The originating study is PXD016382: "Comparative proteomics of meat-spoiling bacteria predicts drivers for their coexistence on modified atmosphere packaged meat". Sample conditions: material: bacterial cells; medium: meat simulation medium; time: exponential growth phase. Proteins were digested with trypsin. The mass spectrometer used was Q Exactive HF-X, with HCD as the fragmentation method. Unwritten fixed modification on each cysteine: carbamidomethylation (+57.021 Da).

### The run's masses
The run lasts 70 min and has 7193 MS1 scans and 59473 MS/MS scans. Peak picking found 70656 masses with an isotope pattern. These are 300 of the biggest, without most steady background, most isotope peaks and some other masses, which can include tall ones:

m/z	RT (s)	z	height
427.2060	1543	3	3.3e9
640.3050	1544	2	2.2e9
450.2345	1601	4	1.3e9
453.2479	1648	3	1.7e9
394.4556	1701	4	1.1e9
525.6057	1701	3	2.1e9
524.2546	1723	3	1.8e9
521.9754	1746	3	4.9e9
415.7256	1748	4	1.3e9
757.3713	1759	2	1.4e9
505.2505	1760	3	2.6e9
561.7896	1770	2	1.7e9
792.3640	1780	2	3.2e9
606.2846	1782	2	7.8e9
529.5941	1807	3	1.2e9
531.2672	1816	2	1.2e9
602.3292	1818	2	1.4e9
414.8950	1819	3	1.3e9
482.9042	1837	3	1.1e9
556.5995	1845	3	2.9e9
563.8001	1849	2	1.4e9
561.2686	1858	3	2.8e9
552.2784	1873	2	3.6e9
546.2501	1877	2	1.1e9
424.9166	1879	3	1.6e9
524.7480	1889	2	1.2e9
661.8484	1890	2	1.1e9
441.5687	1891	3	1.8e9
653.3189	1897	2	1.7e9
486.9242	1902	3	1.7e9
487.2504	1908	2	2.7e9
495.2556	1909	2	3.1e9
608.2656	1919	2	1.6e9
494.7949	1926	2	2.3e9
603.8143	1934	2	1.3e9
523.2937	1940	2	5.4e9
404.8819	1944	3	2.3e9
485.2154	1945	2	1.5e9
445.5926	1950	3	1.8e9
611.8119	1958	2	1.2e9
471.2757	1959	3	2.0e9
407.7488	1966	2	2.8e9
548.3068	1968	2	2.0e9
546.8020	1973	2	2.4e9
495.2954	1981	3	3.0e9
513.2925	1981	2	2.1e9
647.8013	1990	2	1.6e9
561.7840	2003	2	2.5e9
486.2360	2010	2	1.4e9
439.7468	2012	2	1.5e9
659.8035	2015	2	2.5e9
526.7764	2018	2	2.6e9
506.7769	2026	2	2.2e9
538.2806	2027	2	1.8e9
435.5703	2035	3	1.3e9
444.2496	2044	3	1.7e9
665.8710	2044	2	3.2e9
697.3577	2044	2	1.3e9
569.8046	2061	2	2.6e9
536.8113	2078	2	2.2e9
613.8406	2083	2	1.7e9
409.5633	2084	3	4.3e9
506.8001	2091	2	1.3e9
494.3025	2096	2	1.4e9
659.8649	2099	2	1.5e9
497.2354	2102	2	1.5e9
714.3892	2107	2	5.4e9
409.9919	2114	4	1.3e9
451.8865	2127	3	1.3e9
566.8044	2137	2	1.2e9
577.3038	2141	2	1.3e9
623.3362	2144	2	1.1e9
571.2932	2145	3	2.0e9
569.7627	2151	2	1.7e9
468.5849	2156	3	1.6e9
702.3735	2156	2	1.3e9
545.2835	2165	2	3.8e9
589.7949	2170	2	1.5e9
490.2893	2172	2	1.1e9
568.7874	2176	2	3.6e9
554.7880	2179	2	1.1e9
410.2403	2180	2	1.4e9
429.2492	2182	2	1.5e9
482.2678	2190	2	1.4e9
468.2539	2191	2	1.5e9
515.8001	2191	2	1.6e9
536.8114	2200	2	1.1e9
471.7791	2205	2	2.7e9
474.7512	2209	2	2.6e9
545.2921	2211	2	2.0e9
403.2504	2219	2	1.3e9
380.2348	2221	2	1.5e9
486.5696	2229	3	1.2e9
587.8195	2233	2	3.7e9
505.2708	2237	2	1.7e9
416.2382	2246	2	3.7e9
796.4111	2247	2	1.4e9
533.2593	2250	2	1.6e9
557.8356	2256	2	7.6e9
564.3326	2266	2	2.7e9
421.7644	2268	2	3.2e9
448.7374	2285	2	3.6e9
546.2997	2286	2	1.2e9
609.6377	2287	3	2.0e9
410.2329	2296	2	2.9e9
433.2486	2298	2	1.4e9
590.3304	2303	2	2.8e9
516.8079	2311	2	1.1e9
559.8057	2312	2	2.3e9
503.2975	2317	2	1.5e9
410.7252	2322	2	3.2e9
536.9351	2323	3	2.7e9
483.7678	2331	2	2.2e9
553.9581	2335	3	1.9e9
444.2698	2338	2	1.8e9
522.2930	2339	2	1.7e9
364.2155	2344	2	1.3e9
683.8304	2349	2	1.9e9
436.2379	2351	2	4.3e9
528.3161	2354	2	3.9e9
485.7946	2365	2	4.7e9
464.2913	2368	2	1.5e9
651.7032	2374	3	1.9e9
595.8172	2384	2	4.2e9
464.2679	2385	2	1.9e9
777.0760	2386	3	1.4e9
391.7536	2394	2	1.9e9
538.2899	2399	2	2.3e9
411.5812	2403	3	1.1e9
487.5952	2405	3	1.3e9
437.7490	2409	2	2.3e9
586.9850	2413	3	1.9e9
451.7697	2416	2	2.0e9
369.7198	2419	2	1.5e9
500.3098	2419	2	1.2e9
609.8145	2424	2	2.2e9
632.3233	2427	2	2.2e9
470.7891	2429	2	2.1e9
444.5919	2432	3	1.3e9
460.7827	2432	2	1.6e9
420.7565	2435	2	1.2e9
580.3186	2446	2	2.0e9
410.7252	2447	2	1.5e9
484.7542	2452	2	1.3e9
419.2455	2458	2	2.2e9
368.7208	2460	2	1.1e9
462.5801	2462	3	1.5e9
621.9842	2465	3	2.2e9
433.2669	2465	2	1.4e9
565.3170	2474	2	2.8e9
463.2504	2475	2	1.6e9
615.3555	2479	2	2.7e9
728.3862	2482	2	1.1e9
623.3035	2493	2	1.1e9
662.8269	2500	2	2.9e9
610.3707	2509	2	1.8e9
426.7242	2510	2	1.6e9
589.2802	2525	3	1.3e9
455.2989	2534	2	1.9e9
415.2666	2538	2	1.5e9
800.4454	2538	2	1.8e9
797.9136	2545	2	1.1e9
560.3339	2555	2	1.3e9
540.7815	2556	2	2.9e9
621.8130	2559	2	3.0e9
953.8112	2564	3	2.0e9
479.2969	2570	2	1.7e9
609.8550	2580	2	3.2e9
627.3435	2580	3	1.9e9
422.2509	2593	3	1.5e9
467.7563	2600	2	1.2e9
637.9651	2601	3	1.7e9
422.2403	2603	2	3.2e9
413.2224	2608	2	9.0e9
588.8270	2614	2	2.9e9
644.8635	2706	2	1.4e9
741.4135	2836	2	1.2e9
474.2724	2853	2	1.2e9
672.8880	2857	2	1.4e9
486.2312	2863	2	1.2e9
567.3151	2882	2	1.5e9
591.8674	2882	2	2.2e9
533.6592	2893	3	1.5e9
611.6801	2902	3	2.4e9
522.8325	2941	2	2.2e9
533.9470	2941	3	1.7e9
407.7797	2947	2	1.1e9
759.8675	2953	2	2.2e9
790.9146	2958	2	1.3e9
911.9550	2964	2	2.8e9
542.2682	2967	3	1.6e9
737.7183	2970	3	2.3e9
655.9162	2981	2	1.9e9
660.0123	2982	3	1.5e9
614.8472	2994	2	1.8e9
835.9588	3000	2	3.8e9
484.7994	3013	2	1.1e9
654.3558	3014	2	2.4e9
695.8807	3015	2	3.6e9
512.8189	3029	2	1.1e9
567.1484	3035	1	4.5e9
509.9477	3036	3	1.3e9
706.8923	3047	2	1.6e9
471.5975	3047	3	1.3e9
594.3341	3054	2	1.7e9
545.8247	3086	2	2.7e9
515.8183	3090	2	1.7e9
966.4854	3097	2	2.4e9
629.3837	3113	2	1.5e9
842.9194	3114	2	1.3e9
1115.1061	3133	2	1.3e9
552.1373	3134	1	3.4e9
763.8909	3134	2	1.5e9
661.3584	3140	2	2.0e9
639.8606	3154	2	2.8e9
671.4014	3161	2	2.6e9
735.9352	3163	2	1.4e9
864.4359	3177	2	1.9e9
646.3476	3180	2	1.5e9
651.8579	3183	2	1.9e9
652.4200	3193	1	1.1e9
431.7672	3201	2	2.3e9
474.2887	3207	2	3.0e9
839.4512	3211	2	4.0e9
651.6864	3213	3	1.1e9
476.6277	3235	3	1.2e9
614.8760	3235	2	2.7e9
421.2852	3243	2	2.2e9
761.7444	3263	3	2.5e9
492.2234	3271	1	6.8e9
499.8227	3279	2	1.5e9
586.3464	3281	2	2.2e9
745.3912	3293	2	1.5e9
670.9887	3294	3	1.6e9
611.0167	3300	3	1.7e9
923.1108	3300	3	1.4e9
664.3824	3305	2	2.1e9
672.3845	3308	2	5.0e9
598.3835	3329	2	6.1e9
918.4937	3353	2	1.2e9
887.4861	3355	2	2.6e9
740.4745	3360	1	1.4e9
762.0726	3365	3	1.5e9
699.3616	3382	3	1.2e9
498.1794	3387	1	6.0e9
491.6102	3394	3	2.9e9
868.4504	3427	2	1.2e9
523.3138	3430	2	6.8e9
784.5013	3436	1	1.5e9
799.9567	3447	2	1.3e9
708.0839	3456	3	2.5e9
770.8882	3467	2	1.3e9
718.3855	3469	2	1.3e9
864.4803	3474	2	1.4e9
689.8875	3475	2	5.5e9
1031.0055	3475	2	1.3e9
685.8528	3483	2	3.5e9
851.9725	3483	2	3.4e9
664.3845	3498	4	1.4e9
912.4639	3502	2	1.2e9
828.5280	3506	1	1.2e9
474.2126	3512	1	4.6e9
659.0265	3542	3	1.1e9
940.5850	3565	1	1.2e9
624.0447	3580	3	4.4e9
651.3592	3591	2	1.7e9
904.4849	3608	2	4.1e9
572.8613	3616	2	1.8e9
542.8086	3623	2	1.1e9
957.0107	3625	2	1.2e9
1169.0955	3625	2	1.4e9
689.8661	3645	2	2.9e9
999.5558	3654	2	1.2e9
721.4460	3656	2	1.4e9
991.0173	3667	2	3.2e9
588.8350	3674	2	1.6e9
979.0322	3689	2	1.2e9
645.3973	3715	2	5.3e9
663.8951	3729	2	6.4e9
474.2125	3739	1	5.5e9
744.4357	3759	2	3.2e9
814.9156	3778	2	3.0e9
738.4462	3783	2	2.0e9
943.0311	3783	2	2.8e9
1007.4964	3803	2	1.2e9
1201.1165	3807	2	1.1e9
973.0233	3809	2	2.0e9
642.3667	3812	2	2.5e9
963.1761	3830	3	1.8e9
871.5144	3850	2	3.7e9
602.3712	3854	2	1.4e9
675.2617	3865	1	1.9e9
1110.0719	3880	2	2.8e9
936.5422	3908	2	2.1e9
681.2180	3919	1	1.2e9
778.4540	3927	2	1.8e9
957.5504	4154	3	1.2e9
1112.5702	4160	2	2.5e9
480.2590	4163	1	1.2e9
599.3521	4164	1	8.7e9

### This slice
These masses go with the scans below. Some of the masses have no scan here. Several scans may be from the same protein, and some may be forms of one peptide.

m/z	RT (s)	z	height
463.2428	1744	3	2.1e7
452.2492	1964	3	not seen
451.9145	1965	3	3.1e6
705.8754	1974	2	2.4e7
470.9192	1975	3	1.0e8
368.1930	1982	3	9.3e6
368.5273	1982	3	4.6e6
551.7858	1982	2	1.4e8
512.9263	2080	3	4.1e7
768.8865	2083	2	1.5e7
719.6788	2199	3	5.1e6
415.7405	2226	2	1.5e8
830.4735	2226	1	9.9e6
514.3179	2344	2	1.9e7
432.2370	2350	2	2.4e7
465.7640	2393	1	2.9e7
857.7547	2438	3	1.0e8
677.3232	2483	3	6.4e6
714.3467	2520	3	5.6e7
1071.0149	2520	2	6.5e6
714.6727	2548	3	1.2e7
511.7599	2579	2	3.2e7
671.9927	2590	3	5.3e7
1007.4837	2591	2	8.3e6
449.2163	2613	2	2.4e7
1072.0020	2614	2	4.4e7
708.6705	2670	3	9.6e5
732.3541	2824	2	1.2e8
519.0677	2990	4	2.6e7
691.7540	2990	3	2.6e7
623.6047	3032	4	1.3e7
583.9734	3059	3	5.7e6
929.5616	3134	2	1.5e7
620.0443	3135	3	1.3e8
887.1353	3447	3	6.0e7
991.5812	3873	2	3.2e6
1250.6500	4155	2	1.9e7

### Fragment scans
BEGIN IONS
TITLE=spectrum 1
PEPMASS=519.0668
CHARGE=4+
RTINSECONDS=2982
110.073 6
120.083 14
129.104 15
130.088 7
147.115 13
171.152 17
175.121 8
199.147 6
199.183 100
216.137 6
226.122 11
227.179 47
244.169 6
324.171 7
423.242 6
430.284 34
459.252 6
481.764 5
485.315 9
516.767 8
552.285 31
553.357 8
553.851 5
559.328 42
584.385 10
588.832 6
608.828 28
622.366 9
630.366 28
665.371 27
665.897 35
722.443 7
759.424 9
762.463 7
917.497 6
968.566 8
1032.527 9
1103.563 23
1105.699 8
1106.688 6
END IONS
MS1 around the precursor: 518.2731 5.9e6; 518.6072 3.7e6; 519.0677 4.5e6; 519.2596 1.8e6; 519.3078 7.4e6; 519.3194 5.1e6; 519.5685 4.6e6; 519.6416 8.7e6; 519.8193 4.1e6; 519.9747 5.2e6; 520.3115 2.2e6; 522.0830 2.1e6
ID: SKLGVVVVSHVPQIAEGVVR - 90%
Fragment ions: 110.073 -> immonium H | 175.121 -> y1 | 216.137 -> b2 | 324.171 -> VSH internal | 423.242 -> VVSH internal | 430.284 -> y4 | 485.315 -> b5 | 559.328 -> y5 | 584.385 -> b6 | 630.366 -> y6 | 722.443 -> b14(2+) | 968.566 -> y9
Probable second peptide in the scan: IIIIADSAHSFGAIK [z=3] - 147.115 -> y1 | 227.179 -> b2 | 622.366 -> y6 | 759.424 -> y7 | 917.497 -> y9 | 1032.527 -> y10 | 1103.563 -> y11

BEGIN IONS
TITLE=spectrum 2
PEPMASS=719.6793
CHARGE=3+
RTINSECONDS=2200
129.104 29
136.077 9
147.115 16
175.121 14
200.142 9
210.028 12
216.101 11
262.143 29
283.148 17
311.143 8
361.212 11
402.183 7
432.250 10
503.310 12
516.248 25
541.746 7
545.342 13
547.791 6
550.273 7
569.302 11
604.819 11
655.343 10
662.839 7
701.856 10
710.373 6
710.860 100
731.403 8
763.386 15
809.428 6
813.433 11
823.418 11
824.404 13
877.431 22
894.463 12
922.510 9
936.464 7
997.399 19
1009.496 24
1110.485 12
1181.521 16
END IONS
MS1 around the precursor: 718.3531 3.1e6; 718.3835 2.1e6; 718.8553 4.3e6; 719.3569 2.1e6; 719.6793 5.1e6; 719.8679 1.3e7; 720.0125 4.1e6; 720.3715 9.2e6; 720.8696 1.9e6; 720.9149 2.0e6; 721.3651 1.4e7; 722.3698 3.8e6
ID: VDSENHEDAIAVNGGVM[+15.9949]EVR - 90%
Fragment ions: 175.121 -> y1 | 550.273 -> y4 | 763.386 -> y7 | 813.433 -> y8-CH4SO | 877.431 -> y8 | 997.399 -> b9 | 1110.485 -> b10 | 1181.521 -> b11
Probable second peptide in the scan: ETAKDYADIAVDK [z=2] - 147.115 -> y1 | 262.143 -> y2 | 361.212 -> y3 | 432.250 -> y4 | 731.403 -> y7 | 894.463 -> y8 | 1009.496 -> y9

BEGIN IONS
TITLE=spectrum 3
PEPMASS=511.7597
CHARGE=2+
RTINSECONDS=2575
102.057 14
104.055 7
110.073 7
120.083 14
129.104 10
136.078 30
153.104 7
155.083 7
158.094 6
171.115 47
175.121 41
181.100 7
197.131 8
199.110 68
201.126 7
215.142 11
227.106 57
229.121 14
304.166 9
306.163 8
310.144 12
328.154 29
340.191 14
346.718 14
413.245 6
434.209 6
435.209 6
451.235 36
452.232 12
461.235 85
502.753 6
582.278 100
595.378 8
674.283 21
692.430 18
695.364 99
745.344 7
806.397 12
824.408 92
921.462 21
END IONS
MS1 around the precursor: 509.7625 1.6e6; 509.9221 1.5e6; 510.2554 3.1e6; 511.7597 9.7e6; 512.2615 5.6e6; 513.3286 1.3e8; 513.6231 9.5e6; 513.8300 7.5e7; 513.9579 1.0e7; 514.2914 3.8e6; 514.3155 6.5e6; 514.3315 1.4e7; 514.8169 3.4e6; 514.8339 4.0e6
ID: TPEIMFER - 99%
Fragment ions: 102.057 -> immonium E | 104.055 -> immonium M | 120.083 -> immonium F | 158.094 -> y1-NH3 | 171.115 -> a2 | 175.121 -> y1 | 181.100 -> b2-H2O | 199.110 -> b2 | 227.106 -> PE internal | 304.166 -> y2 | 310.144 -> b3-H2O | 328.154 -> b3 | 340.191 -> PEI internal | 434.209 -> y3-NH3 | 451.235 -> y3 | 452.232 -> y7-H2O(2+) | 461.235 -> y7(2+) | 502.753 -> p-H2O(2+) | 582.278 -> y4 | 695.364 -> y5 | 806.397 -> y6-H2O | 824.408 -> y6 | 921.462 -> y7

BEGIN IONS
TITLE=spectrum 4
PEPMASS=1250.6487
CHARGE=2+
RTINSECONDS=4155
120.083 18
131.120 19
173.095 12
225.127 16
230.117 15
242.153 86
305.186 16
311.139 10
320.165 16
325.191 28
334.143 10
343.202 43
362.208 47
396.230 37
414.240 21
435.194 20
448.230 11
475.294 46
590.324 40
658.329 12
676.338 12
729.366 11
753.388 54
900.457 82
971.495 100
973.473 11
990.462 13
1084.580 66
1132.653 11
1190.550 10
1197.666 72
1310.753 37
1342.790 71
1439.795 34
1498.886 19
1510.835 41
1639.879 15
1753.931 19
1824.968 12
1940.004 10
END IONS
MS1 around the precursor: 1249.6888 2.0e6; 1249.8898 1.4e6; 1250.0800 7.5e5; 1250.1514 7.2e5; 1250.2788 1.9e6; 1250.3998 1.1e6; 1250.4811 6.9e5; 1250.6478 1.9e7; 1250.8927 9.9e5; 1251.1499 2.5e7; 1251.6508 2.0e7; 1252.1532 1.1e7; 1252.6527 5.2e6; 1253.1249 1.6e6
ID: IQTAFDANEAEILLAFYDLGSAK - 99%
Fragment ions: 120.083 -> immonium F | 173.095 -> TA internal | 225.127 -> b2-NH3 | 230.117 -> QT internal | 242.153 -> b2 | 305.186 -> y3 | 320.165 -> TAF internal | 325.191 -> b3-H2O | 334.143 -> AFD internal | 343.202 -> b3 | 362.208 -> y4 | 396.230 -> b4-H2O | 414.240 -> b4 | 435.194 -> TAFD internal | 475.294 -> y5 | 590.324 -> y6 | 658.329 -> b6-H2O | 676.338 -> b6 | 729.366 -> b7-H2O | 753.388 -> y7 | 900.457 -> y8 | 971.495 -> y9 | 990.462 -> b9 | 1084.580 -> y10 | 1190.550 -> b11 | 1197.666 -> y11 | 1310.753 -> y12 | 1439.795 -> y13 | 1510.835 -> y14 | 1639.879 -> y15 | 1753.931 -> y16 | 1824.968 -> y17 | 1940.004 -> y18

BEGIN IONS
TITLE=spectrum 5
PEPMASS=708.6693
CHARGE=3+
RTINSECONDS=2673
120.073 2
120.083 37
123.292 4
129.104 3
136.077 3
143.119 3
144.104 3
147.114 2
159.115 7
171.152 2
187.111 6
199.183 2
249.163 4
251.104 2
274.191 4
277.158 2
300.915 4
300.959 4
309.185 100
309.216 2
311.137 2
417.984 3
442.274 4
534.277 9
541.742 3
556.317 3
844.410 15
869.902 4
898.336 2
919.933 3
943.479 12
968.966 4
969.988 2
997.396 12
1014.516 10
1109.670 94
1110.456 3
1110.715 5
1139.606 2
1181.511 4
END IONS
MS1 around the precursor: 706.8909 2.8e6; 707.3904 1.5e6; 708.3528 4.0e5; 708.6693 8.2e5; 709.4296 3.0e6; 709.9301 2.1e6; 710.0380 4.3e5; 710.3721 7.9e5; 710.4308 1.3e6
ID: VDSENHEDAIAVN[-17.0265]GGVMEVR - 35%
Fragment ions: 187.111 -> a2 | 274.191 -> y2 | 534.277 -> y4 | 844.410 -> y8 | 943.479 -> y9 | 997.396 -> b9 | 1014.516 -> y10 | 1181.511 -> b11

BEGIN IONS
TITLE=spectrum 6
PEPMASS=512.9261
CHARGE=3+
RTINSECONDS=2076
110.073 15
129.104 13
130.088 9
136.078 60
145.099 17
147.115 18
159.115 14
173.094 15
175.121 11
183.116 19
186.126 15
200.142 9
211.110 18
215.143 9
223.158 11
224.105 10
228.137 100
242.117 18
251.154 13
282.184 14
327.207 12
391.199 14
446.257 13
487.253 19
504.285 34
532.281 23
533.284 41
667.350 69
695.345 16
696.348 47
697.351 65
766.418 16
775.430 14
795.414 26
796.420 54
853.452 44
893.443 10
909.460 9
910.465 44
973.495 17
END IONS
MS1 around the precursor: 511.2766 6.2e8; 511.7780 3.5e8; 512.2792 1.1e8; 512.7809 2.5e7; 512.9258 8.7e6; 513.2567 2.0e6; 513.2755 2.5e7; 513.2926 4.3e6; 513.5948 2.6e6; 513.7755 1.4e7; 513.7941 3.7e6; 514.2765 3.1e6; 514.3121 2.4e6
ID: YGEITPEDEDKIK - 60%
Fragment ions: 130.088 -> y1-NH3 | 136.078 -> immonium Y | 147.115 -> y1 | 487.253 -> y8(2+) | 973.495 -> y8

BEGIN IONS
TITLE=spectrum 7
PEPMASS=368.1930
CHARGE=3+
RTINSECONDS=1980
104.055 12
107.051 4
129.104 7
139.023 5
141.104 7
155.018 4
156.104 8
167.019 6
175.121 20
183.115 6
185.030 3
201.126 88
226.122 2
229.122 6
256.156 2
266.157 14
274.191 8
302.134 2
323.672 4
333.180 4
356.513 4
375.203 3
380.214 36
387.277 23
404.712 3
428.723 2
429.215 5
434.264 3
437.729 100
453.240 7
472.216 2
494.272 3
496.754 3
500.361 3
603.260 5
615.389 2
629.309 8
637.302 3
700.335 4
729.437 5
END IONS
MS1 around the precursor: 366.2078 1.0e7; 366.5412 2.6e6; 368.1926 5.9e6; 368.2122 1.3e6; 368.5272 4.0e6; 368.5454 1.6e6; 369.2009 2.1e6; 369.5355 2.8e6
ID: DIDLDRAER - 99%
Fragment ions: 175.121 -> y1 | 201.126 -> a2 | 229.122 -> b2 | 266.157 -> y4(2+) | 323.672 -> y5(2+) | 375.203 -> y3 | 380.214 -> y6(2+) | 428.723 -> y7-H2O(2+) | 429.215 -> y7-NH3(2+) | 437.729 -> y7(2+) | 494.272 -> y8(2+) | 629.309 -> y5-NH3
Probable second peptide in the scan: MNKNDILVR [z=3] - 274.191 -> y2 | 387.277 -> y3 | 500.361 -> y4 | 603.260 -> b5 | 615.389 -> y5 | 729.437 -> y6

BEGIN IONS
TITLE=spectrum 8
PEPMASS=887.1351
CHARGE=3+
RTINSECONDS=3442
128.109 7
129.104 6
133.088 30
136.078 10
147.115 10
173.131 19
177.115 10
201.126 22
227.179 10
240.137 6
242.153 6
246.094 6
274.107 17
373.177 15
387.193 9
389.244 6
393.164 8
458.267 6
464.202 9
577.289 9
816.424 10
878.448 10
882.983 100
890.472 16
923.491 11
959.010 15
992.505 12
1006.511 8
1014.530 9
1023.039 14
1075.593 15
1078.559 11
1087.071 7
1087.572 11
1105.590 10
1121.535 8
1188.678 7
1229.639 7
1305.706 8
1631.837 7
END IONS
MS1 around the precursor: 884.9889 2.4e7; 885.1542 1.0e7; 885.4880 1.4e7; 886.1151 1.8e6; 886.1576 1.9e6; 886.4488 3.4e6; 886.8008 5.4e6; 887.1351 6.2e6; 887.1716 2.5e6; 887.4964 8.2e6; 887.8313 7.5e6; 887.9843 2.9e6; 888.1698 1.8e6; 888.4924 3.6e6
ID: VTGDLQQATIYYSILSDKASDLEK with an M+1 precursor - 65%; or VTGDLQQATIYYSILSDKASDIEK with an M+1 precursor - 35%
I/L variants: identical fragment masses.
Fragment ions for the leading candidate: 129.104 -> y1-H2O | 136.078 -> immonium Y | 147.115 -> y1 | 173.131 -> a2 | 201.126 -> b2 | 227.179 -> IL internal | 240.137 -> b3-H2O | 242.153 -> LQ internal | 274.107 -> TGD internal | 373.177 -> b4 | 387.193 -> TGDL internal | 389.244 -> y3 | 816.424 -> y14(2+) | 923.491 -> y16(2+) | 959.010 -> y17(2+) | 992.505 -> y9 | 1014.530 -> y18-NH3(2+) | 1023.039 -> y18(2+) | 1078.559 -> y19-NH3(2+) | 1087.071 -> y19(2+) | 1087.572 -> y10-H2O | 1105.590 -> y10 | 1229.639 -> y22(2+) | 1305.706 -> y12 | 1631.837 -> y14

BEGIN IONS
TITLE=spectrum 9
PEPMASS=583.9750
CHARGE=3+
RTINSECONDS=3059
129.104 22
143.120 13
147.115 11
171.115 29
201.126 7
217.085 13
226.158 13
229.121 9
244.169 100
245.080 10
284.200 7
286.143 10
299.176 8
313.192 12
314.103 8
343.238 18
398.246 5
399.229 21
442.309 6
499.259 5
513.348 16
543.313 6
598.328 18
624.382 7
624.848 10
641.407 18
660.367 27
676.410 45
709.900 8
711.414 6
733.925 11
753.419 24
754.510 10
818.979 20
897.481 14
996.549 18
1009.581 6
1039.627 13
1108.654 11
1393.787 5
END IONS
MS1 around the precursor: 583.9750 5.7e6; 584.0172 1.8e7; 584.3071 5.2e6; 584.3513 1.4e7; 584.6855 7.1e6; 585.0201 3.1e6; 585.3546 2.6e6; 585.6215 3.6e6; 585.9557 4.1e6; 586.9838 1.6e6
ID: DESVAYGNRIDELLR - 90%
Fragment ions: 217.085 -> a2 | 245.080 -> b2 | 314.103 -> b3-H2O | 543.313 -> y9(2+) | 624.848 -> y10(2+) | 660.367 -> y11(2+) | 709.900 -> y12(2+) | 753.419 -> y13(2+)
Probable second peptide in the scan: LGLDPSKGEVLQAVVPK [z=3] - 147.115 -> y1 | 171.115 -> b2 | 244.169 -> y2 | 284.200 -> b3 | 343.238 -> y3 | 399.229 -> b4 | 442.309 -> y4 | 513.348 -> y5 | 641.407 -> y6 | 711.414 -> b7 | 897.481 -> b9 | 996.549 -> b10 | 1039.627 -> y10

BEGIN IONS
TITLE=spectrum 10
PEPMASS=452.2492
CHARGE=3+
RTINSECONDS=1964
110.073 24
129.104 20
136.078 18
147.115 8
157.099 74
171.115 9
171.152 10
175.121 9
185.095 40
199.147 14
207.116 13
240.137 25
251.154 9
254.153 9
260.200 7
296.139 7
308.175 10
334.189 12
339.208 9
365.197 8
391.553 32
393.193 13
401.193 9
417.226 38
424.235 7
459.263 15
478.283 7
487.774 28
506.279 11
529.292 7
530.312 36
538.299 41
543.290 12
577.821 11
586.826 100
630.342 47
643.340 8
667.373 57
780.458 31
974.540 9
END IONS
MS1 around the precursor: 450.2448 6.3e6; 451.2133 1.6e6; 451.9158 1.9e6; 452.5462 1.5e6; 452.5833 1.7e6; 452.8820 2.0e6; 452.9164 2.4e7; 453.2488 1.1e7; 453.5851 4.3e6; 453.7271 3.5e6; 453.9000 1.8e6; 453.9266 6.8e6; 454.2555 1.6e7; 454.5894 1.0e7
ID: unknown

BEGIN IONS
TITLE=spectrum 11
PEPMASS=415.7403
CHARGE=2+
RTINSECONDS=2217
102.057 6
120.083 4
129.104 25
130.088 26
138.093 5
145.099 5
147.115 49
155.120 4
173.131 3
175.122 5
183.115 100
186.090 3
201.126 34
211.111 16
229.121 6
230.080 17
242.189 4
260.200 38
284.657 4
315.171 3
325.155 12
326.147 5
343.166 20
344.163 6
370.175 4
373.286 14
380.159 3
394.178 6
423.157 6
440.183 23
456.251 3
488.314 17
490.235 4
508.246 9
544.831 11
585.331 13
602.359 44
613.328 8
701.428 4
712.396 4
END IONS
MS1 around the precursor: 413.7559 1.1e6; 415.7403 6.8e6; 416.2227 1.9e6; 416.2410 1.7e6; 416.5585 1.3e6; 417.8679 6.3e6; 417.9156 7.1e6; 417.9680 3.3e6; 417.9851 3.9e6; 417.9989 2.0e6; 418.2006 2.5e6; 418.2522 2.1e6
ID: EVNDILK - 99%
Fragment ions: 102.057 -> a1 | 129.104 -> y1-H2O | 130.088 -> y1-NH3 | 147.115 -> y1 | 201.126 -> a2 | 211.111 -> b2-H2O | 229.121 -> b2 | 230.080 -> ND internal | 242.189 -> y2-H2O | 260.200 -> y2 | 315.171 -> a3 | 325.155 -> b3-H2O | 343.166 -> b3 | 373.286 -> y3 | 440.183 -> b4-H2O | 456.251 -> NDIL internal | 488.314 -> y4 | 585.331 -> y5-NH3 | 602.359 -> y5 | 701.428 -> y6

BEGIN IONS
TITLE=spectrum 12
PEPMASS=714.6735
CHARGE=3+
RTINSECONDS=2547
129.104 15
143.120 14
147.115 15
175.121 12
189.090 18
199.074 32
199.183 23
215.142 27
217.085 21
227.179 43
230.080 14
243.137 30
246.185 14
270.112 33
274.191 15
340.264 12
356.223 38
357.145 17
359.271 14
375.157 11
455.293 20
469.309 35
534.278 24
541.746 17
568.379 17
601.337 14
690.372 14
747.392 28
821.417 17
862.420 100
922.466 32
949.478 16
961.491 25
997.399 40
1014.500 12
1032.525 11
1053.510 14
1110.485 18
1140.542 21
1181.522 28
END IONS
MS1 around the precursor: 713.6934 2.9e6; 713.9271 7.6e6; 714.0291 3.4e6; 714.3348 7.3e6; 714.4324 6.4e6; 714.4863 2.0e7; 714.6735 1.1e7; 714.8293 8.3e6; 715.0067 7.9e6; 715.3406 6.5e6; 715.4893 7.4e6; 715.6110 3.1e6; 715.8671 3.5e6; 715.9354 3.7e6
Compared with scan 2, the neutral mass is about 15.02 Da lighter. Recurring here: that scan's b9, b10, b11 and y1. Shifted by that mass: scan 2's y8 to 862.420.
ID: VDSENHEDAIAVN[+0.9840]GGVMEVR - 90%
Fragment ions: 175.121 -> y1 | 230.080 -> N[+0.9840]GG internal | 274.191 -> y2 | 534.278 -> y4 | 690.372 -> y6 | 747.392 -> y7 | 862.420 -> y8 | 961.491 -> y9 | 997.399 -> b9 | 1032.525 -> y10 | 1110.485 -> b10 | 1181.522 -> b11

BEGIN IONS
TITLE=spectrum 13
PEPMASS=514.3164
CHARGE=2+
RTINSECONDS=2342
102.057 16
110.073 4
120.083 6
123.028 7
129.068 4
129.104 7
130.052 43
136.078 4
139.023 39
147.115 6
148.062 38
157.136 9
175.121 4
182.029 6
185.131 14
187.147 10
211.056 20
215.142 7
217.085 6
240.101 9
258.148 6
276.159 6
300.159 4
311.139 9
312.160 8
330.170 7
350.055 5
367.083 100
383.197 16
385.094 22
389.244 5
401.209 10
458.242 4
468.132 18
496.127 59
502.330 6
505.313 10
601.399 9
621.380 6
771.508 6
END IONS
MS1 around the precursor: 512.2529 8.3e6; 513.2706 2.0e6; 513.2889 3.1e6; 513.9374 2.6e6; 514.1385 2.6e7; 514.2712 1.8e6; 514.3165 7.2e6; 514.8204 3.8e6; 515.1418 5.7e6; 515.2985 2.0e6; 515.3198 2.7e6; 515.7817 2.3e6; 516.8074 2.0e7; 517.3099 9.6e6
ID: QQAVVLIEK - 90%
Fragment ions: 102.057 -> immonium E | 129.104 -> y1-H2O | 147.115 -> y1 | 240.101 -> b2-NH3 | 258.148 -> y2-H2O | 276.159 -> y2 | 311.139 -> b3-NH3 | 389.244 -> y3 | 502.330 -> y4 | 505.313 -> p-H2O(2+) | 601.399 -> y5 | 621.380 -> b6-H2O | 771.508 -> y7

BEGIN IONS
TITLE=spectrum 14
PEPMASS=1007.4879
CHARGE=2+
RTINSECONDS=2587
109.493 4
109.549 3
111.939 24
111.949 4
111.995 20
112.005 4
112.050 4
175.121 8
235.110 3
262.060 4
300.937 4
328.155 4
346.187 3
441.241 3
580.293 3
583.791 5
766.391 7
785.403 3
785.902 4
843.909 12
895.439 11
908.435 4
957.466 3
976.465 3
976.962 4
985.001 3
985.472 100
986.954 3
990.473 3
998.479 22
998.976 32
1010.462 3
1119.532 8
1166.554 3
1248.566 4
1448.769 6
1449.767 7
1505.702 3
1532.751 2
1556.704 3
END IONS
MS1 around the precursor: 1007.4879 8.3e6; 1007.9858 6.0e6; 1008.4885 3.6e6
ID: TPEIMFERDESVAYGNR - 99%
Fragment ions: 175.121 -> y1 | 328.155 -> b3 | 346.187 -> y3 | 441.241 -> b4 | 580.293 -> y5 | 583.791 -> y10(2+) | 766.391 -> y7 | 843.909 -> y14(2+) | 895.439 -> y8 | 908.435 -> y15(2+) | 998.479 -> p-H2O(2+) | 998.976 -> p-NH3(2+) | 1010.462 -> y9 | 1119.532 -> b9 | 1166.554 -> y10 | 1248.566 -> b10 | 1505.702 -> b13 | 1556.704 -> y13-NH3

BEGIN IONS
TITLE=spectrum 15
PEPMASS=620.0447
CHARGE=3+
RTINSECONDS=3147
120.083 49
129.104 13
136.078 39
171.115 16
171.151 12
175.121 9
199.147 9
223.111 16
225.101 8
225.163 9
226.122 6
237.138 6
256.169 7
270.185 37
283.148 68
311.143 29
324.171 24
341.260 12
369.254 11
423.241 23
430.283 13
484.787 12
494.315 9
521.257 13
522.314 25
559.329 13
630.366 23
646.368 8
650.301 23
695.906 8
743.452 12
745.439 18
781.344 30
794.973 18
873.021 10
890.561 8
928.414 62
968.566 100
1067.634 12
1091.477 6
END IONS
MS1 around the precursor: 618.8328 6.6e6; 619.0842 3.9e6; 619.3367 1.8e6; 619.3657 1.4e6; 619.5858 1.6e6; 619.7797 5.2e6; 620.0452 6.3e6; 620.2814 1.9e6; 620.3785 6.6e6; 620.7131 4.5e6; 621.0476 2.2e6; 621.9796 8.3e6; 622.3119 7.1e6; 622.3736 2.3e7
Against scan 1, the neutral mass is about 215.13 Da lighter. The peaks in common include that scan's y1, y4, y5, y6 and y9. Moved by the same mass: that scan's b5 to 270.185 (b3 here), b6 to 369.254 (b4 here).
ID: LGVVVVSHVPQIAEGVVR - 99%
Fragment ions: 171.115 -> b2 | 175.121 -> y1 | 256.169 -> GVV internal | 270.185 -> b3 | 324.171 -> VSH internal | 341.260 -> a4 | 369.254 -> b4 | 423.241 -> VVSH internal | 430.283 -> y4 | 484.787 -> y9(2+) | 494.315 -> b10(2+) | 559.329 -> y5 | 630.366 -> y6 | 646.368 -> y12(2+) | 695.906 -> y13(2+) | 743.452 -> y7 | 745.439 -> y14(2+) | 794.973 -> y15(2+) | 873.021 -> y17(2+) | 890.561 -> b9 | 968.566 -> y9 | 1067.634 -> y10

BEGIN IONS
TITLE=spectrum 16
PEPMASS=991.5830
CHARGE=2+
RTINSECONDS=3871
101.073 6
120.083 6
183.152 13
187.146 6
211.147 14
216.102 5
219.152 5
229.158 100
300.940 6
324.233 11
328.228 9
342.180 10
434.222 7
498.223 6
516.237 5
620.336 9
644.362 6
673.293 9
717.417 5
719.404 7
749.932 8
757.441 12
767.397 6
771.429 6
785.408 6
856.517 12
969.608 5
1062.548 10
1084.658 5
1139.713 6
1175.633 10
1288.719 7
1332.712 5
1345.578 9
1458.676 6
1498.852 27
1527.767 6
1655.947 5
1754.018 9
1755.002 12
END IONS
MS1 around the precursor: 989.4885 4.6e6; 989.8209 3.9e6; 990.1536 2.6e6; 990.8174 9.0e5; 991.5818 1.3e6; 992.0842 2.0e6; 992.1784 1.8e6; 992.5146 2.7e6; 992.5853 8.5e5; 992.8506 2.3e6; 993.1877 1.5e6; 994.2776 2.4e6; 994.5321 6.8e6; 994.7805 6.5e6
ID: TLDGEVGILPQHAPIIVPL - 90%
Fragment ions: 101.073 -> immonium Q | 187.146 -> a2 | 211.147 -> y2-H2O | 229.158 -> y2 | 324.233 -> ILP internal | 328.228 -> y3 | 434.222 -> PQHA internal | 498.223 -> b5-H2O | 516.237 -> b5 | 644.362 -> PQHAPI internal | 767.397 -> b8-H2O | 771.429 -> b15(2+) | 785.408 -> b8 | 1084.658 -> y10 | 1754.018 -> b17

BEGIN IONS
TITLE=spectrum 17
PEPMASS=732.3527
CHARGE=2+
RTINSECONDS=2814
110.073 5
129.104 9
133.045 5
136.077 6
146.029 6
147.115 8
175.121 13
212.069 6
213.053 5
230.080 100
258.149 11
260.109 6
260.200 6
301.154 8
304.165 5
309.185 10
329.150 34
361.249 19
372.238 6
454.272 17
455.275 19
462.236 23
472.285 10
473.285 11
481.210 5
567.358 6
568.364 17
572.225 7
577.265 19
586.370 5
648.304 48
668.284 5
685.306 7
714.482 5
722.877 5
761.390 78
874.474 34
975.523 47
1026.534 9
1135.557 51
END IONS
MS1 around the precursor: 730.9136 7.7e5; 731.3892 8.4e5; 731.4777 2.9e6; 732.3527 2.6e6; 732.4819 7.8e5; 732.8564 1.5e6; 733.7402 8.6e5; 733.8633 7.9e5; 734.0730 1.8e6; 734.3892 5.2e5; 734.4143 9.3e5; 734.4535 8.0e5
ID: DNVCTIIADSAER - 99%
Fragment ions: 133.045 -> immonium C(cam) | 175.121 -> y1 | 212.069 -> b2-H2O | 213.053 -> b2-NH3 | 230.080 -> b2 | 260.109 -> VC internal | 301.154 -> a3 | 304.165 -> y2 | 329.150 -> b3 | 462.236 -> y4 | 572.225 -> b5-H2O | 577.265 -> y5 | 648.304 -> y6 | 685.306 -> b6-H2O | 761.390 -> y7 | 874.474 -> y8 | 975.523 -> y9 | 1135.557 -> y10

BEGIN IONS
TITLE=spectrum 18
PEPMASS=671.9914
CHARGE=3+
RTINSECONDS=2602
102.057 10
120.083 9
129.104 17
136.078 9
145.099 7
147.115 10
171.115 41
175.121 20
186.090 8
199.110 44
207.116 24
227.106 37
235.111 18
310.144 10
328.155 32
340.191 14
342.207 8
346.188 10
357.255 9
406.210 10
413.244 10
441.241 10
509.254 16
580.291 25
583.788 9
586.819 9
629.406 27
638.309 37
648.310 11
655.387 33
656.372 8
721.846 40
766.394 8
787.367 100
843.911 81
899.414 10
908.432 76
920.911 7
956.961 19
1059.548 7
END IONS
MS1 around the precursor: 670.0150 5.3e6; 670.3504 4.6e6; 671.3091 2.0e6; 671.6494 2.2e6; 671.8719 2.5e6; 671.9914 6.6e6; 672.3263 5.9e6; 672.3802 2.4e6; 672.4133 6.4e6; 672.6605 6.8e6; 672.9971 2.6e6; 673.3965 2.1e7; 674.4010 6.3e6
Same neutral mass as scan 14, at another charge and at about the same time. The peaks in common include that scan's b4, y1, y3, y5, y7, y10(2+), y14(2+) and y15(2+).
ID: TPEIMFERDESVAYGNR - 99%
Fragment ions: 102.057 -> immonium E | 120.083 -> immonium F | 136.078 -> immonium Y | 171.115 -> a2 | 175.121 -> y1 | 199.110 -> b2 | 207.116 -> AY-CO internal | 227.106 -> PE internal | 235.111 -> AY internal | 310.144 -> b3-H2O | 328.155 -> b3 | 340.191 -> PEI internal | 346.188 -> y3 | 413.244 -> a4 | 441.241 -> b4 | 509.254 -> y4 | 580.291 -> y5 | 583.788 -> y10(2+) | 638.309 -> y16(3+) | 648.310 -> y11(2+) | 721.846 -> y12(2+) | 766.394 -> y7 | 787.367 -> y13(2+) | 843.911 -> y14(2+) | 908.432 -> y15(2+) | 956.961 -> y16(2+)

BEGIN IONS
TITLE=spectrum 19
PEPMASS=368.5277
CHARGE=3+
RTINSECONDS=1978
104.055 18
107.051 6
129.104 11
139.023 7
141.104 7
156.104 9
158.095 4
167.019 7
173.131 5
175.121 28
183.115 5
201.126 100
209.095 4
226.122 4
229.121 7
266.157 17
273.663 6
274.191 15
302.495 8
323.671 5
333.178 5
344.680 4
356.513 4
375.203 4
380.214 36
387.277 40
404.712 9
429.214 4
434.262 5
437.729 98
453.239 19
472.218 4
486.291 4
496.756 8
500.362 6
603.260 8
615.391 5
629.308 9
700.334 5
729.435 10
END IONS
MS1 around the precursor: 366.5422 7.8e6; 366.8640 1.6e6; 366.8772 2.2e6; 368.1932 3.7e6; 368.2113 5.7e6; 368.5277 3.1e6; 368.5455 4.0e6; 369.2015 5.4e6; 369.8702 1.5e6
ID: DIDLDRAER with an M+1 precursor - 99%
Fragment ions: 158.095 -> y1-NH3 | 175.121 -> y1 | 201.126 -> a2 | 229.121 -> b2 | 266.157 -> y4(2+) | 323.671 -> y5(2+) | 375.203 -> y3 | 380.214 -> y6(2+) | 429.214 -> y7-NH3(2+) | 437.729 -> y7(2+) | 472.218 -> DRAE internal | 629.308 -> y5-NH3

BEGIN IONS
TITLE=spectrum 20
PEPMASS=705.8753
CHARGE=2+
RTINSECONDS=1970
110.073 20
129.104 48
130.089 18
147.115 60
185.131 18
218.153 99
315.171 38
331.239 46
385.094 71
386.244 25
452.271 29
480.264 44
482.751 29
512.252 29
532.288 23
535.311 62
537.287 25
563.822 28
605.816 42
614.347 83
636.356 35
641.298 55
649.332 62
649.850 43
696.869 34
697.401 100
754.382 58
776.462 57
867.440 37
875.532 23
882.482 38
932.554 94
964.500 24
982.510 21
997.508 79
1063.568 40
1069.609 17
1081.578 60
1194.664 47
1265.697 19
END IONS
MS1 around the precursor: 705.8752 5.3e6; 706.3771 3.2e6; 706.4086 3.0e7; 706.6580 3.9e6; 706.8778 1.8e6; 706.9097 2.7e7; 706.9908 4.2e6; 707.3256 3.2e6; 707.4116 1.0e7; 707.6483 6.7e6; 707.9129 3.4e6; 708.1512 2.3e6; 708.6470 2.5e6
ID: LSNVDKIEYSSR - 99%
Fragment ions: 315.171 -> b3 | 512.252 -> y4 | 605.816 -> y10(2+) | 641.298 -> y5 | 649.332 -> y11(2+) | 696.869 -> p-H2O(2+) | 754.382 -> y6 | 882.482 -> y7 | 997.508 -> y8
Probable second peptide in the scan: LATGHGVGTTSVIAK [z=2] - 147.115 -> y1 | 185.131 -> b2 | 218.153 -> y2 | 331.239 -> y3 | 480.264 -> b5 | 537.287 -> b6 | 636.356 -> b7 | 776.462 -> y8 | 875.532 -> y9 | 932.554 -> y10 | 982.510 -> b11 | 1069.609 -> y11 | 1081.578 -> b12 | 1194.664 -> b13 | 1265.697 -> b14

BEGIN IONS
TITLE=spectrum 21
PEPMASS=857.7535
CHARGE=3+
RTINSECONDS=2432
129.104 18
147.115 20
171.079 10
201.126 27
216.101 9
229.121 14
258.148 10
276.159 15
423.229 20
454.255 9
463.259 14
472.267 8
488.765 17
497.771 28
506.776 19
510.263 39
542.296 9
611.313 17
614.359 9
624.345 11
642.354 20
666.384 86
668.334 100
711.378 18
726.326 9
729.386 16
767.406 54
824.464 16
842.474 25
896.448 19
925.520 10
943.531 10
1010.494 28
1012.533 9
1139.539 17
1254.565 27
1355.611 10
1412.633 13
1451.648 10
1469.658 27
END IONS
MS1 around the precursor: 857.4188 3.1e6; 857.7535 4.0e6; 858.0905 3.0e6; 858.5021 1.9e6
ID: EVAKDVSITSAGGTDENEVGTSFEK with an M+1 precursor - 99%
Fragment ions: 129.104 -> y1-H2O | 147.115 -> y1 | 201.126 -> a2 | 216.101 -> SAG internal | 229.121 -> b2 | 258.148 -> y2-H2O | 276.159 -> y2 | 423.229 -> y3 | 463.259 -> b9-H2O(2+) | 472.267 -> b9(2+) | 506.776 -> b10-H2O(2+) | 510.263 -> y4 | 542.296 -> b11-H2O(2+) | 611.313 -> y5 | 614.359 -> a6 | 624.345 -> b6-H2O | 642.354 -> b6 | 668.334 -> y6 | 711.378 -> b7-H2O | 726.326 -> y14-H2O(2+) | 729.386 -> b7 | 767.406 -> y7 | 824.464 -> b8-H2O | 842.474 -> b8 | 896.448 -> y8 | 925.520 -> b9-H2O | 1010.494 -> y9 | 1139.539 -> y10 | 1254.565 -> y11 | 1355.611 -> y12 | 1412.633 -> y13 | 1451.648 -> y14-H2O | 1469.658 -> y14

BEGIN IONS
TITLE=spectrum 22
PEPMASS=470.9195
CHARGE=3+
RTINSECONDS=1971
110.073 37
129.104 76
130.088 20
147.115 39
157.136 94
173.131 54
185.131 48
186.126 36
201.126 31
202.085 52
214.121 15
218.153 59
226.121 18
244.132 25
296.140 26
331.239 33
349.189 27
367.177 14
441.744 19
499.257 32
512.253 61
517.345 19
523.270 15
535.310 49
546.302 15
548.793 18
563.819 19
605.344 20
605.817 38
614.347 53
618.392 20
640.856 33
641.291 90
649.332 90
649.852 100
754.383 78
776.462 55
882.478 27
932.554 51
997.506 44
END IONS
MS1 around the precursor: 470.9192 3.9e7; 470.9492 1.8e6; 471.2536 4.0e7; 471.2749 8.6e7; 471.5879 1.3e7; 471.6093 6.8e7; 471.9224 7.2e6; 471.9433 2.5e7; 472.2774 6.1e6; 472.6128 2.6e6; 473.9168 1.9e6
Same neutral mass as scan 20, in a different charge state and at about the same time. Recurring here: that scan's y4, y5, y6, y7, y8, y10(2+) and y11(2+).
ID: LSNVDKIEYSSR - 99%
Fragment ions: 173.131 -> a2 | 201.126 -> b2 | 349.189 -> y3 | 441.744 -> y7(2+) | 499.257 -> y8(2+) | 512.253 -> y4 | 523.270 -> b9-NH3(2+) | 548.793 -> y9(2+) | 605.817 -> y10(2+) | 641.291 -> y5 | 649.332 -> y11(2+) | 754.383 -> y6 | 882.478 -> y7 | 997.506 -> y8
Probable second peptide in the scan: LATGHGVGTTSVIAK [z=3] - 147.115 -> y1 | 185.131 -> b2 | 218.153 -> y2 | 331.239 -> y3 | 517.345 -> y5 | 618.392 -> y6 | 776.462 -> y8 | 932.554 -> y10

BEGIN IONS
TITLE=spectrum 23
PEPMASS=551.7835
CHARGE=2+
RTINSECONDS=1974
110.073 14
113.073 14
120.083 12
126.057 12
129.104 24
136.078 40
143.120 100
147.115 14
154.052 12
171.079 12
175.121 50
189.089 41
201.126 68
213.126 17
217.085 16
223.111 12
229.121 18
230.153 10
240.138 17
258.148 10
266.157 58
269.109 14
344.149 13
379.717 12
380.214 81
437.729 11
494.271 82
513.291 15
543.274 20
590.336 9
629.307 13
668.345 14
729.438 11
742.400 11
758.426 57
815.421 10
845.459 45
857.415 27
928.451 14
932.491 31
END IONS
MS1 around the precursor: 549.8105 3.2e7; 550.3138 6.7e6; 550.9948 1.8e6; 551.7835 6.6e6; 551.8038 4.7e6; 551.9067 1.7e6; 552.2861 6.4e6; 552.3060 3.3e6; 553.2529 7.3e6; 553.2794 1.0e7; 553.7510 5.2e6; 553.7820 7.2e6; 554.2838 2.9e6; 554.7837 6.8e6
Same neutral mass as scan 7, in a different charge state and at about the same time. The peaks in common include that scan's b2, y1, y4(2+), y6(2+), y7(2+) and y8(2+).
ID: DIDLDRAER - 99%
Fragment ions: 175.121 -> y1 | 201.126 -> a2 | 229.121 -> b2 | 266.157 -> y4(2+) | 344.149 -> b3 | 380.214 -> y6(2+) | 437.729 -> y7(2+) | 494.271 -> y8(2+) | 513.291 -> y4-H2O | 543.274 -> p-NH3(2+) | 629.307 -> y5-NH3 | 742.400 -> y6-NH3 | 857.415 -> y7-NH3 | 928.451 -> b8

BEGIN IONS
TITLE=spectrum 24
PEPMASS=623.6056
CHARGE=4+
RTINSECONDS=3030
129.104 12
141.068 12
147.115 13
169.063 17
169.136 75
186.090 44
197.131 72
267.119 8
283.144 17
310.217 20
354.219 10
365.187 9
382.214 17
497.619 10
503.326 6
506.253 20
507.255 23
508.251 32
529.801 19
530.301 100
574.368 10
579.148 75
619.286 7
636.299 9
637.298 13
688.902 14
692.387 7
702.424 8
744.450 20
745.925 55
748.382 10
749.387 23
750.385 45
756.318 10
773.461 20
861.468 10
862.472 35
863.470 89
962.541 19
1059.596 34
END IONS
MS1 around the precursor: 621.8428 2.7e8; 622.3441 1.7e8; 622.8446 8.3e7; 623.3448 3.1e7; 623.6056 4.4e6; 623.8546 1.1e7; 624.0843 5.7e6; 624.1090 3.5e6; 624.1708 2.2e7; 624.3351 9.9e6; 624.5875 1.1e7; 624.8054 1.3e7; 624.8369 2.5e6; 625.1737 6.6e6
ID: VQGHTQFIRPIVNPMAQAAALTK - 90%
Fragment ions: 129.104 -> y1-H2O | 147.115 -> y1 | 497.619 -> b13(3+) | 503.326 -> y5 | 574.368 -> y6 | 688.902 -> b12(2+) | 702.424 -> y7 | 745.925 -> b13(2+) | 773.461 -> y8

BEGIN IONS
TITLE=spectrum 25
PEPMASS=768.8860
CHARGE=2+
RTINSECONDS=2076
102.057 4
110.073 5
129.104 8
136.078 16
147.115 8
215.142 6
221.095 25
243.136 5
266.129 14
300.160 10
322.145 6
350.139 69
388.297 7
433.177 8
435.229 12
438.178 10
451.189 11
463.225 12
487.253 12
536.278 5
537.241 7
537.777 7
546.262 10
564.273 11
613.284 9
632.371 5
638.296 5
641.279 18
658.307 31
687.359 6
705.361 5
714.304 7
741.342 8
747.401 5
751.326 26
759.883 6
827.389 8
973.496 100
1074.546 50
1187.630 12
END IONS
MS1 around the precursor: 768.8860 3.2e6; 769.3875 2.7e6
ID: YGEITPEDEDKIK - 99%
Fragment ions: 102.057 -> immonium E | 129.104 -> y1-H2O | 136.078 -> immonium Y | 147.115 -> y1 | 215.142 -> IT internal | 221.095 -> b2 | 243.136 -> EI internal | 300.160 -> GEI internal | 322.145 -> a3 | 350.139 -> b3 | 388.297 -> y3 | 435.229 -> a4 | 463.225 -> b4 | 487.253 -> y8(2+) | 536.278 -> a5 | 537.777 -> y9(2+) | 546.262 -> b5-H2O | 564.273 -> b5 | 632.371 -> y5 | 687.359 -> y12(2+) | 714.304 -> PEDEDK internal | 747.401 -> y6 | 759.883 -> p-H2O(2+) | 973.496 -> y8 | 1074.546 -> y9 | 1187.630 -> y10

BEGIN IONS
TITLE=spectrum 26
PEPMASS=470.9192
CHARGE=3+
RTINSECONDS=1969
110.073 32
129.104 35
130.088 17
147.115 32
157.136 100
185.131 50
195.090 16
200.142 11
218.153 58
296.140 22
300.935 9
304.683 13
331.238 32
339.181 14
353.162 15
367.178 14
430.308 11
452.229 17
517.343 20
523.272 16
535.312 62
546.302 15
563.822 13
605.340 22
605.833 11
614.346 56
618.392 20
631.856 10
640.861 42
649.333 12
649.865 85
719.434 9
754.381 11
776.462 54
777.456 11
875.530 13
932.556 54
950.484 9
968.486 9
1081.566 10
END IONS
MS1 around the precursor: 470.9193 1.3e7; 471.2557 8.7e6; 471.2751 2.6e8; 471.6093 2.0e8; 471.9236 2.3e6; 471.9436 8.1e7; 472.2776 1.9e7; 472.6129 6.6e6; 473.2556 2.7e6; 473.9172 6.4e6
ID: LSNVDKIEYSSR - 60%
Fragment ions: 523.272 -> b9-NH3(2+) | 649.333 -> y11(2+) | 754.381 -> y6

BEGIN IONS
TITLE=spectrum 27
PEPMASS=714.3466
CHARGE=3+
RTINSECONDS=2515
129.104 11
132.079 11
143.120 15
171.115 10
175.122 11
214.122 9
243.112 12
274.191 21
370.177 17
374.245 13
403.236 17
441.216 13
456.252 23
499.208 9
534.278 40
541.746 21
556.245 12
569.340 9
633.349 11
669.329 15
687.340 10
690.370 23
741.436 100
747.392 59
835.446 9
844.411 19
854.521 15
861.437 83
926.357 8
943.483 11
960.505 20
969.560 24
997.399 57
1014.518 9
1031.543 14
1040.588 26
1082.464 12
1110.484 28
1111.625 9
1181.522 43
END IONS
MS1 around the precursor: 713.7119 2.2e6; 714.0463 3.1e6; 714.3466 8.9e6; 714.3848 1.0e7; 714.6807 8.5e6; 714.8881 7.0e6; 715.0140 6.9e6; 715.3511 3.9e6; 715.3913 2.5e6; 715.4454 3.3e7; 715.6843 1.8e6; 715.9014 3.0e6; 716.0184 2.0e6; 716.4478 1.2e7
Against scan 12, this peptide measures about 0.98 Da lighter. Recurring here: scan 12's b9, b10, b11, y1, y2, y4, y6 and y7. Moved by the same mass: that scan's y8 to 861.437, y9 to 960.505, y10 to 1031.543.
ID: VDSENHEDAIAVNGGVMEVR - 99%
Fragment ions: 143.120 -> AV-CO internal | 171.115 -> AV internal | 175.122 -> y1 | 214.122 -> VN internal | 274.191 -> y2 | 403.236 -> y3 | 499.208 -> b9(2+) | 534.278 -> y4 | 633.349 -> y5 | 690.370 -> y6 | 747.392 -> y7 | 844.411 -> y8-NH3 | 861.437 -> y8 | 926.357 -> b8 | 943.483 -> y9-NH3 | 960.505 -> y9 | 997.399 -> b9 | 1014.518 -> y10-NH3 | 1031.543 -> y10 | 1110.484 -> b10 | 1181.522 -> b11

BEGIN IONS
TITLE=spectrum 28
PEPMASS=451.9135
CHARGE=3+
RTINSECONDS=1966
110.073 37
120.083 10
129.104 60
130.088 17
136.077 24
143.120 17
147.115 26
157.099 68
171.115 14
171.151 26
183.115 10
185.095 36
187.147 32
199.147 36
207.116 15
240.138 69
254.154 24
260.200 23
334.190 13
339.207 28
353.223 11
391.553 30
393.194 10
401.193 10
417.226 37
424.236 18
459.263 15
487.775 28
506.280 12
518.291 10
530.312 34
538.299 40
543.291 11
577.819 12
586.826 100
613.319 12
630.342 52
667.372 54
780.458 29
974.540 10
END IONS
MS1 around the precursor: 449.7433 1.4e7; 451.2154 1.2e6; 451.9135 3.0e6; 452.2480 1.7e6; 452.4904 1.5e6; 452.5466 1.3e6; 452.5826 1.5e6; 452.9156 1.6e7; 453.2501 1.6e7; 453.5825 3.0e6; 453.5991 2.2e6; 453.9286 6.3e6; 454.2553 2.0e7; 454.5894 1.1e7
ID: KYGMEKVEEIK - 90%
Fragment ions: 130.088 -> y1-NH3 | 136.077 -> immonium Y | 147.115 -> y1 | 260.200 -> y2 | 518.291 -> y4 | 613.319 -> y10(2+)

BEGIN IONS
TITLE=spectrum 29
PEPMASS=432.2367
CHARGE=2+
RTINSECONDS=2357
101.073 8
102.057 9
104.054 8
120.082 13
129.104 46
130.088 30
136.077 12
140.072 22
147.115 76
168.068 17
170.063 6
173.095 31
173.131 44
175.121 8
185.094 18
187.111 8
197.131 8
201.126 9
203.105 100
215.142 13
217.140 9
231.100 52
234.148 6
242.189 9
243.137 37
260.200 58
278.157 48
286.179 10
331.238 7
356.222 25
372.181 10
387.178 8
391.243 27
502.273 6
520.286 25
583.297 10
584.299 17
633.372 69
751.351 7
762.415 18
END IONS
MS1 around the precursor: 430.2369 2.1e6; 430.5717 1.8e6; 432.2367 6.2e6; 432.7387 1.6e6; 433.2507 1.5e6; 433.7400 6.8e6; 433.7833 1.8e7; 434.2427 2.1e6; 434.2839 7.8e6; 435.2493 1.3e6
ID: TEIEIMK - 99%
Fragment ions: 102.057 -> immonium E | 104.054 -> immonium M | 129.104 -> y1-H2O | 130.088 -> y1-NH3 | 147.115 -> y1 | 203.105 -> a2 | 215.142 -> EI-CO internal | 231.100 -> b2 | 243.137 -> EI internal | 278.157 -> y2 | 356.222 -> IEI internal | 372.181 -> EIE internal | 391.243 -> y3 | 502.273 -> y4-H2O | 520.286 -> y4 | 633.372 -> y5 | 762.415 -> y6

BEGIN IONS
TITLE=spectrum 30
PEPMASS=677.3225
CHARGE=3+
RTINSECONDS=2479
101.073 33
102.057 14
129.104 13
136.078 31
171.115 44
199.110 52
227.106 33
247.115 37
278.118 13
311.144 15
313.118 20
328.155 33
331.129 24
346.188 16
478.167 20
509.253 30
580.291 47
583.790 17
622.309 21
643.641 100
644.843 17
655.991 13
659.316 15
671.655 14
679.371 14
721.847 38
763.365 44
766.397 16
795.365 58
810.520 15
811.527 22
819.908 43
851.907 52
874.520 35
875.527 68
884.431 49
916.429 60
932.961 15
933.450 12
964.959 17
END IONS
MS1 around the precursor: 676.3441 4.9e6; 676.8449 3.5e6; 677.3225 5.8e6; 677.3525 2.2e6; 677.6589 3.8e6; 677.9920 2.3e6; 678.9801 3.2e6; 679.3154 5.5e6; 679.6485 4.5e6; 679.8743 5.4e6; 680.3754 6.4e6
Against scan 14, this peptide measures about 15.98 Da heavier. Shared peaks include that scan's b3, y3, y5, y7 and y10(2+). Moved by the same mass, divided by the ion's charge: scan 14's y14(2+) to 851.907, y15(2+) to 916.429.
ID: TPEIM[+15.9949]FERDESVAYGNR - 99%
Fragment ions: 102.057 -> immonium E | 136.078 -> immonium Y | 171.115 -> a2 | 199.110 -> b2 | 227.106 -> PE internal | 328.155 -> b3 | 346.188 -> y3 | 509.253 -> y4 | 580.291 -> y5 | 583.790 -> y10(2+) | 643.641 -> y16(3+) | 655.991 -> p-CH4SO(3+) | 721.847 -> y12(2+) | 763.365 -> y13-CH4SO(2+) | 766.397 -> y7 | 795.365 -> y13(2+) | 819.908 -> y14-CH4SO(2+) | 851.907 -> y14(2+) | 884.431 -> y15-CH4SO(2+) | 916.429 -> y15(2+) | 932.961 -> y16-CH4SO(2+) | 964.959 -> y16(2+)

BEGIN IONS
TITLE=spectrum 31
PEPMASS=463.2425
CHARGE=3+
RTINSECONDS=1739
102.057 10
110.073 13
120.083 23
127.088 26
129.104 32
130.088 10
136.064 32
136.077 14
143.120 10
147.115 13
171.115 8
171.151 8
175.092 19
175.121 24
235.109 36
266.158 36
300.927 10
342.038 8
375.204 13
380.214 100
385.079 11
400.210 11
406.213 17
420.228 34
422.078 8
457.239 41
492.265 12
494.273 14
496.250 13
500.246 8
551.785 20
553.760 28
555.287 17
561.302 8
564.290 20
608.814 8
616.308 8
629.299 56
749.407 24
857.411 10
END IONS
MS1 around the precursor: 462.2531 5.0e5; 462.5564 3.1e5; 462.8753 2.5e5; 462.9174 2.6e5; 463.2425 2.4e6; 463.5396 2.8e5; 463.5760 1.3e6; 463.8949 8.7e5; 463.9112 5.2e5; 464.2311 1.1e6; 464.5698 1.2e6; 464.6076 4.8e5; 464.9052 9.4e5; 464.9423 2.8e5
Against scan 7, the neutral mass is about 285.15 Da heavier. Recurring here: that scan's y1, y3, y4(2+), y6(2+) and y8(2+).
ID: ERDIDLDRAER - 99%
Fragment ions: 102.057 -> a1 | 175.121 -> y1 | 266.158 -> y4(2+) | 375.204 -> y3 | 380.214 -> y6(2+) | 420.228 -> y10(3+) | 457.239 -> p-H2O(3+) | 494.273 -> y8(2+) | 551.785 -> y9(2+) | 629.299 -> b5 | 857.411 -> b7

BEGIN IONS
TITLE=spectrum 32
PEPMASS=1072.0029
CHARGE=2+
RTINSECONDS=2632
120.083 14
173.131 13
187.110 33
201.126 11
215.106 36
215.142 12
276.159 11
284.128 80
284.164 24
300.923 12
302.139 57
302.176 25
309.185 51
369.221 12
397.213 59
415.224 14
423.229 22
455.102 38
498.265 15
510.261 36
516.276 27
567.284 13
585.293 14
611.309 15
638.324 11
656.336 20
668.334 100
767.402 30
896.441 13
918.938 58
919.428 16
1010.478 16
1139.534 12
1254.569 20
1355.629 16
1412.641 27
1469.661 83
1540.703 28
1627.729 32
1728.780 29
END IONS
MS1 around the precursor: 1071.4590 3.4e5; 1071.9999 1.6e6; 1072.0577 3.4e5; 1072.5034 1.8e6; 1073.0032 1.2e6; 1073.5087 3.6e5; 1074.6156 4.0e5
ID: DVSITSAGGTDENEVGTSFEK - 99%
Fragment ions: 120.083 -> immonium F | 173.131 -> SI-CO internal | 187.110 -> a2 | 201.126 -> SI internal | 215.106 -> b2 | 215.142 -> IT internal | 276.159 -> y2 | 284.128 -> b3-H2O | 284.164 -> SIT-H2O internal | 302.139 -> b3 | 302.176 -> SIT internal | 397.213 -> b4-H2O | 415.224 -> b4 | 423.229 -> y3 | 498.265 -> b5-H2O | 510.261 -> y4 | 516.276 -> b5 | 585.293 -> b6-H2O | 611.309 -> y5 | 656.336 -> b7-H2O | 668.334 -> y6 | 767.402 -> y7 | 896.441 -> y8 | 1010.478 -> y9 | 1139.534 -> y10 | 1254.569 -> y11 | 1355.629 -> y12 | 1412.641 -> y13 | 1469.661 -> y14 | 1540.703 -> y15 | 1627.729 -> y16 | 1728.780 -> y17

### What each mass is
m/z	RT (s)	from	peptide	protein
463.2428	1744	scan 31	ERDIDLDRAER	atpC
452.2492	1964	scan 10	unknown	-
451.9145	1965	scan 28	KYGMEKVEEIK	DUF969 domain-containing protein (A0A7Z8G699)
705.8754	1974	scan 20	LSNVDKIEYSSR	Cell division protein FtsX (A0A5F0MY83)
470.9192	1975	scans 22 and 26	LSNVDKIEYSSR	Cell division protein FtsX (A0A5F0MY83)
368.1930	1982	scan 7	DIDLDRAER	atpC
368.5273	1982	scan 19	DIDLDRAER with an M+1 precursor	atpC
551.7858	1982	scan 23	DIDLDRAER	atpC
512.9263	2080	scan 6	YGEITPEDEDKIK (uncertain)	DUF969 domain-containing protein (A0A7Z8G699), if the peptide is right
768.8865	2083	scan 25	YGEITPEDEDKIK	DUF969 domain-containing protein (A0A7Z8G699)
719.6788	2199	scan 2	VDSENHEDAIAVNGGVM[+15.9949]EVR	atpC
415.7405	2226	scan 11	EVNDILK	rbfA
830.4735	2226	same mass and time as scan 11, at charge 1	EVNDILK	rbfA
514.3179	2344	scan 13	QQAVVLIEK	DUF969 domain-containing protein (A0A7Z8G699)
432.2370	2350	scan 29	TEIEIMK	Cell division protein FtsX (A0A5F0MY83)
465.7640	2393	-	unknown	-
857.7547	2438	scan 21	EVAKDVSITSAGGTDENEVGTSFEK with an M+1 precursor	dhaM
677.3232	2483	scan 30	TPEIM[+15.9949]FERDESVAYGNR	rbfA
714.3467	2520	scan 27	VDSENHEDAIAVNGGVMEVR	atpC
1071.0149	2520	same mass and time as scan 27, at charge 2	VDSENHEDAIAVNGGVMEVR	atpC
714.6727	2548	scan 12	VDSENHEDAIAVN[+0.9840]GGVMEVR	atpC
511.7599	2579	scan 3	TPEIMFER	rbfA
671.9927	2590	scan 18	TPEIMFERDESVAYGNR	rbfA
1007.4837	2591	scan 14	TPEIMFERDESVAYGNR	rbfA
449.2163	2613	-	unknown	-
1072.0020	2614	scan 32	DVSITSAGGTDENEVGTSFEK	dhaM
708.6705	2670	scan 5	VDSENHEDAIAVN[-17.0265]GGVMEVR (only a guess)	atpC, if the peptide is right
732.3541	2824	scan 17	DNVCTIIADSAER	atpC
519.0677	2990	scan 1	SKLGVVVVSHVPQIAEGVVR	dhaM
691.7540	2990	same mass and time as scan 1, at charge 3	SKLGVVVVSHVPQIAEGVVR	dhaM
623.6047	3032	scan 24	VQGHTQFIRPIVNPMAQAAALTK	DUF969 domain-containing protein (A0A7Z8G699)
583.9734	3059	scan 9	DESVAYGNRIDELLR	rbfA
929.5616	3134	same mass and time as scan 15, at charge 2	LGVVVVSHVPQIAEGVVR	dhaM
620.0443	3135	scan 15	LGVVVVSHVPQIAEGVVR	dhaM
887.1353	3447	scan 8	VTGDLQQATIYYSILSDKASDLEK with an M+1 precursor (I or L uncertain)	rbfA
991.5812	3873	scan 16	TLDGEVGILPQHAPIIVPL	atpC
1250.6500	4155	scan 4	IQTAFDANEAEILLAFYDLGSAK	dhaM

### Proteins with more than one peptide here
- Scans 1, 4, 15, 21 and 32: 5 peptides of phosphoenolpyruvate--glycerone phosphotransferase (dhaM, A0A2R8A4K7). These scans cover residues 2-21 and 25-72 of its 123 residues.
- Scans 2, 7, 12, 16, 17, 19, 23, 27 and 31: 5 peptides of ATP synthase epsilon chain (atpC, A0AAW8R7V2). These scans cover residues 27-45 and 55-98 of its 140 residues. Scan 5 may belong here too.
- Scans 3, 8, 9, 11, 14, 18 and 30: 5 peptides of Ribosome-binding factor A (rbfA, A0A2R8A0H9). These scans cover residues 16-22, 40-63 and 88-110 of its 115 residues.
- Scans 13, 24, 25 and 28: 4 peptides of DUF969 domain-containing protein (CKN69_03560, A0A7Z8G699). These scans cover residues 78-86, 113-148 and 220-230 of its 236 residues. Scan 6 may belong here too.
- Scans 20, 22 and 29: 2 peptides of Cell division protein FtsX (CKN69_00345, A0A5F0MY83). These scans cover residues 84-95 and 199-205 of its 295 residues. Scan 26 may belong here too.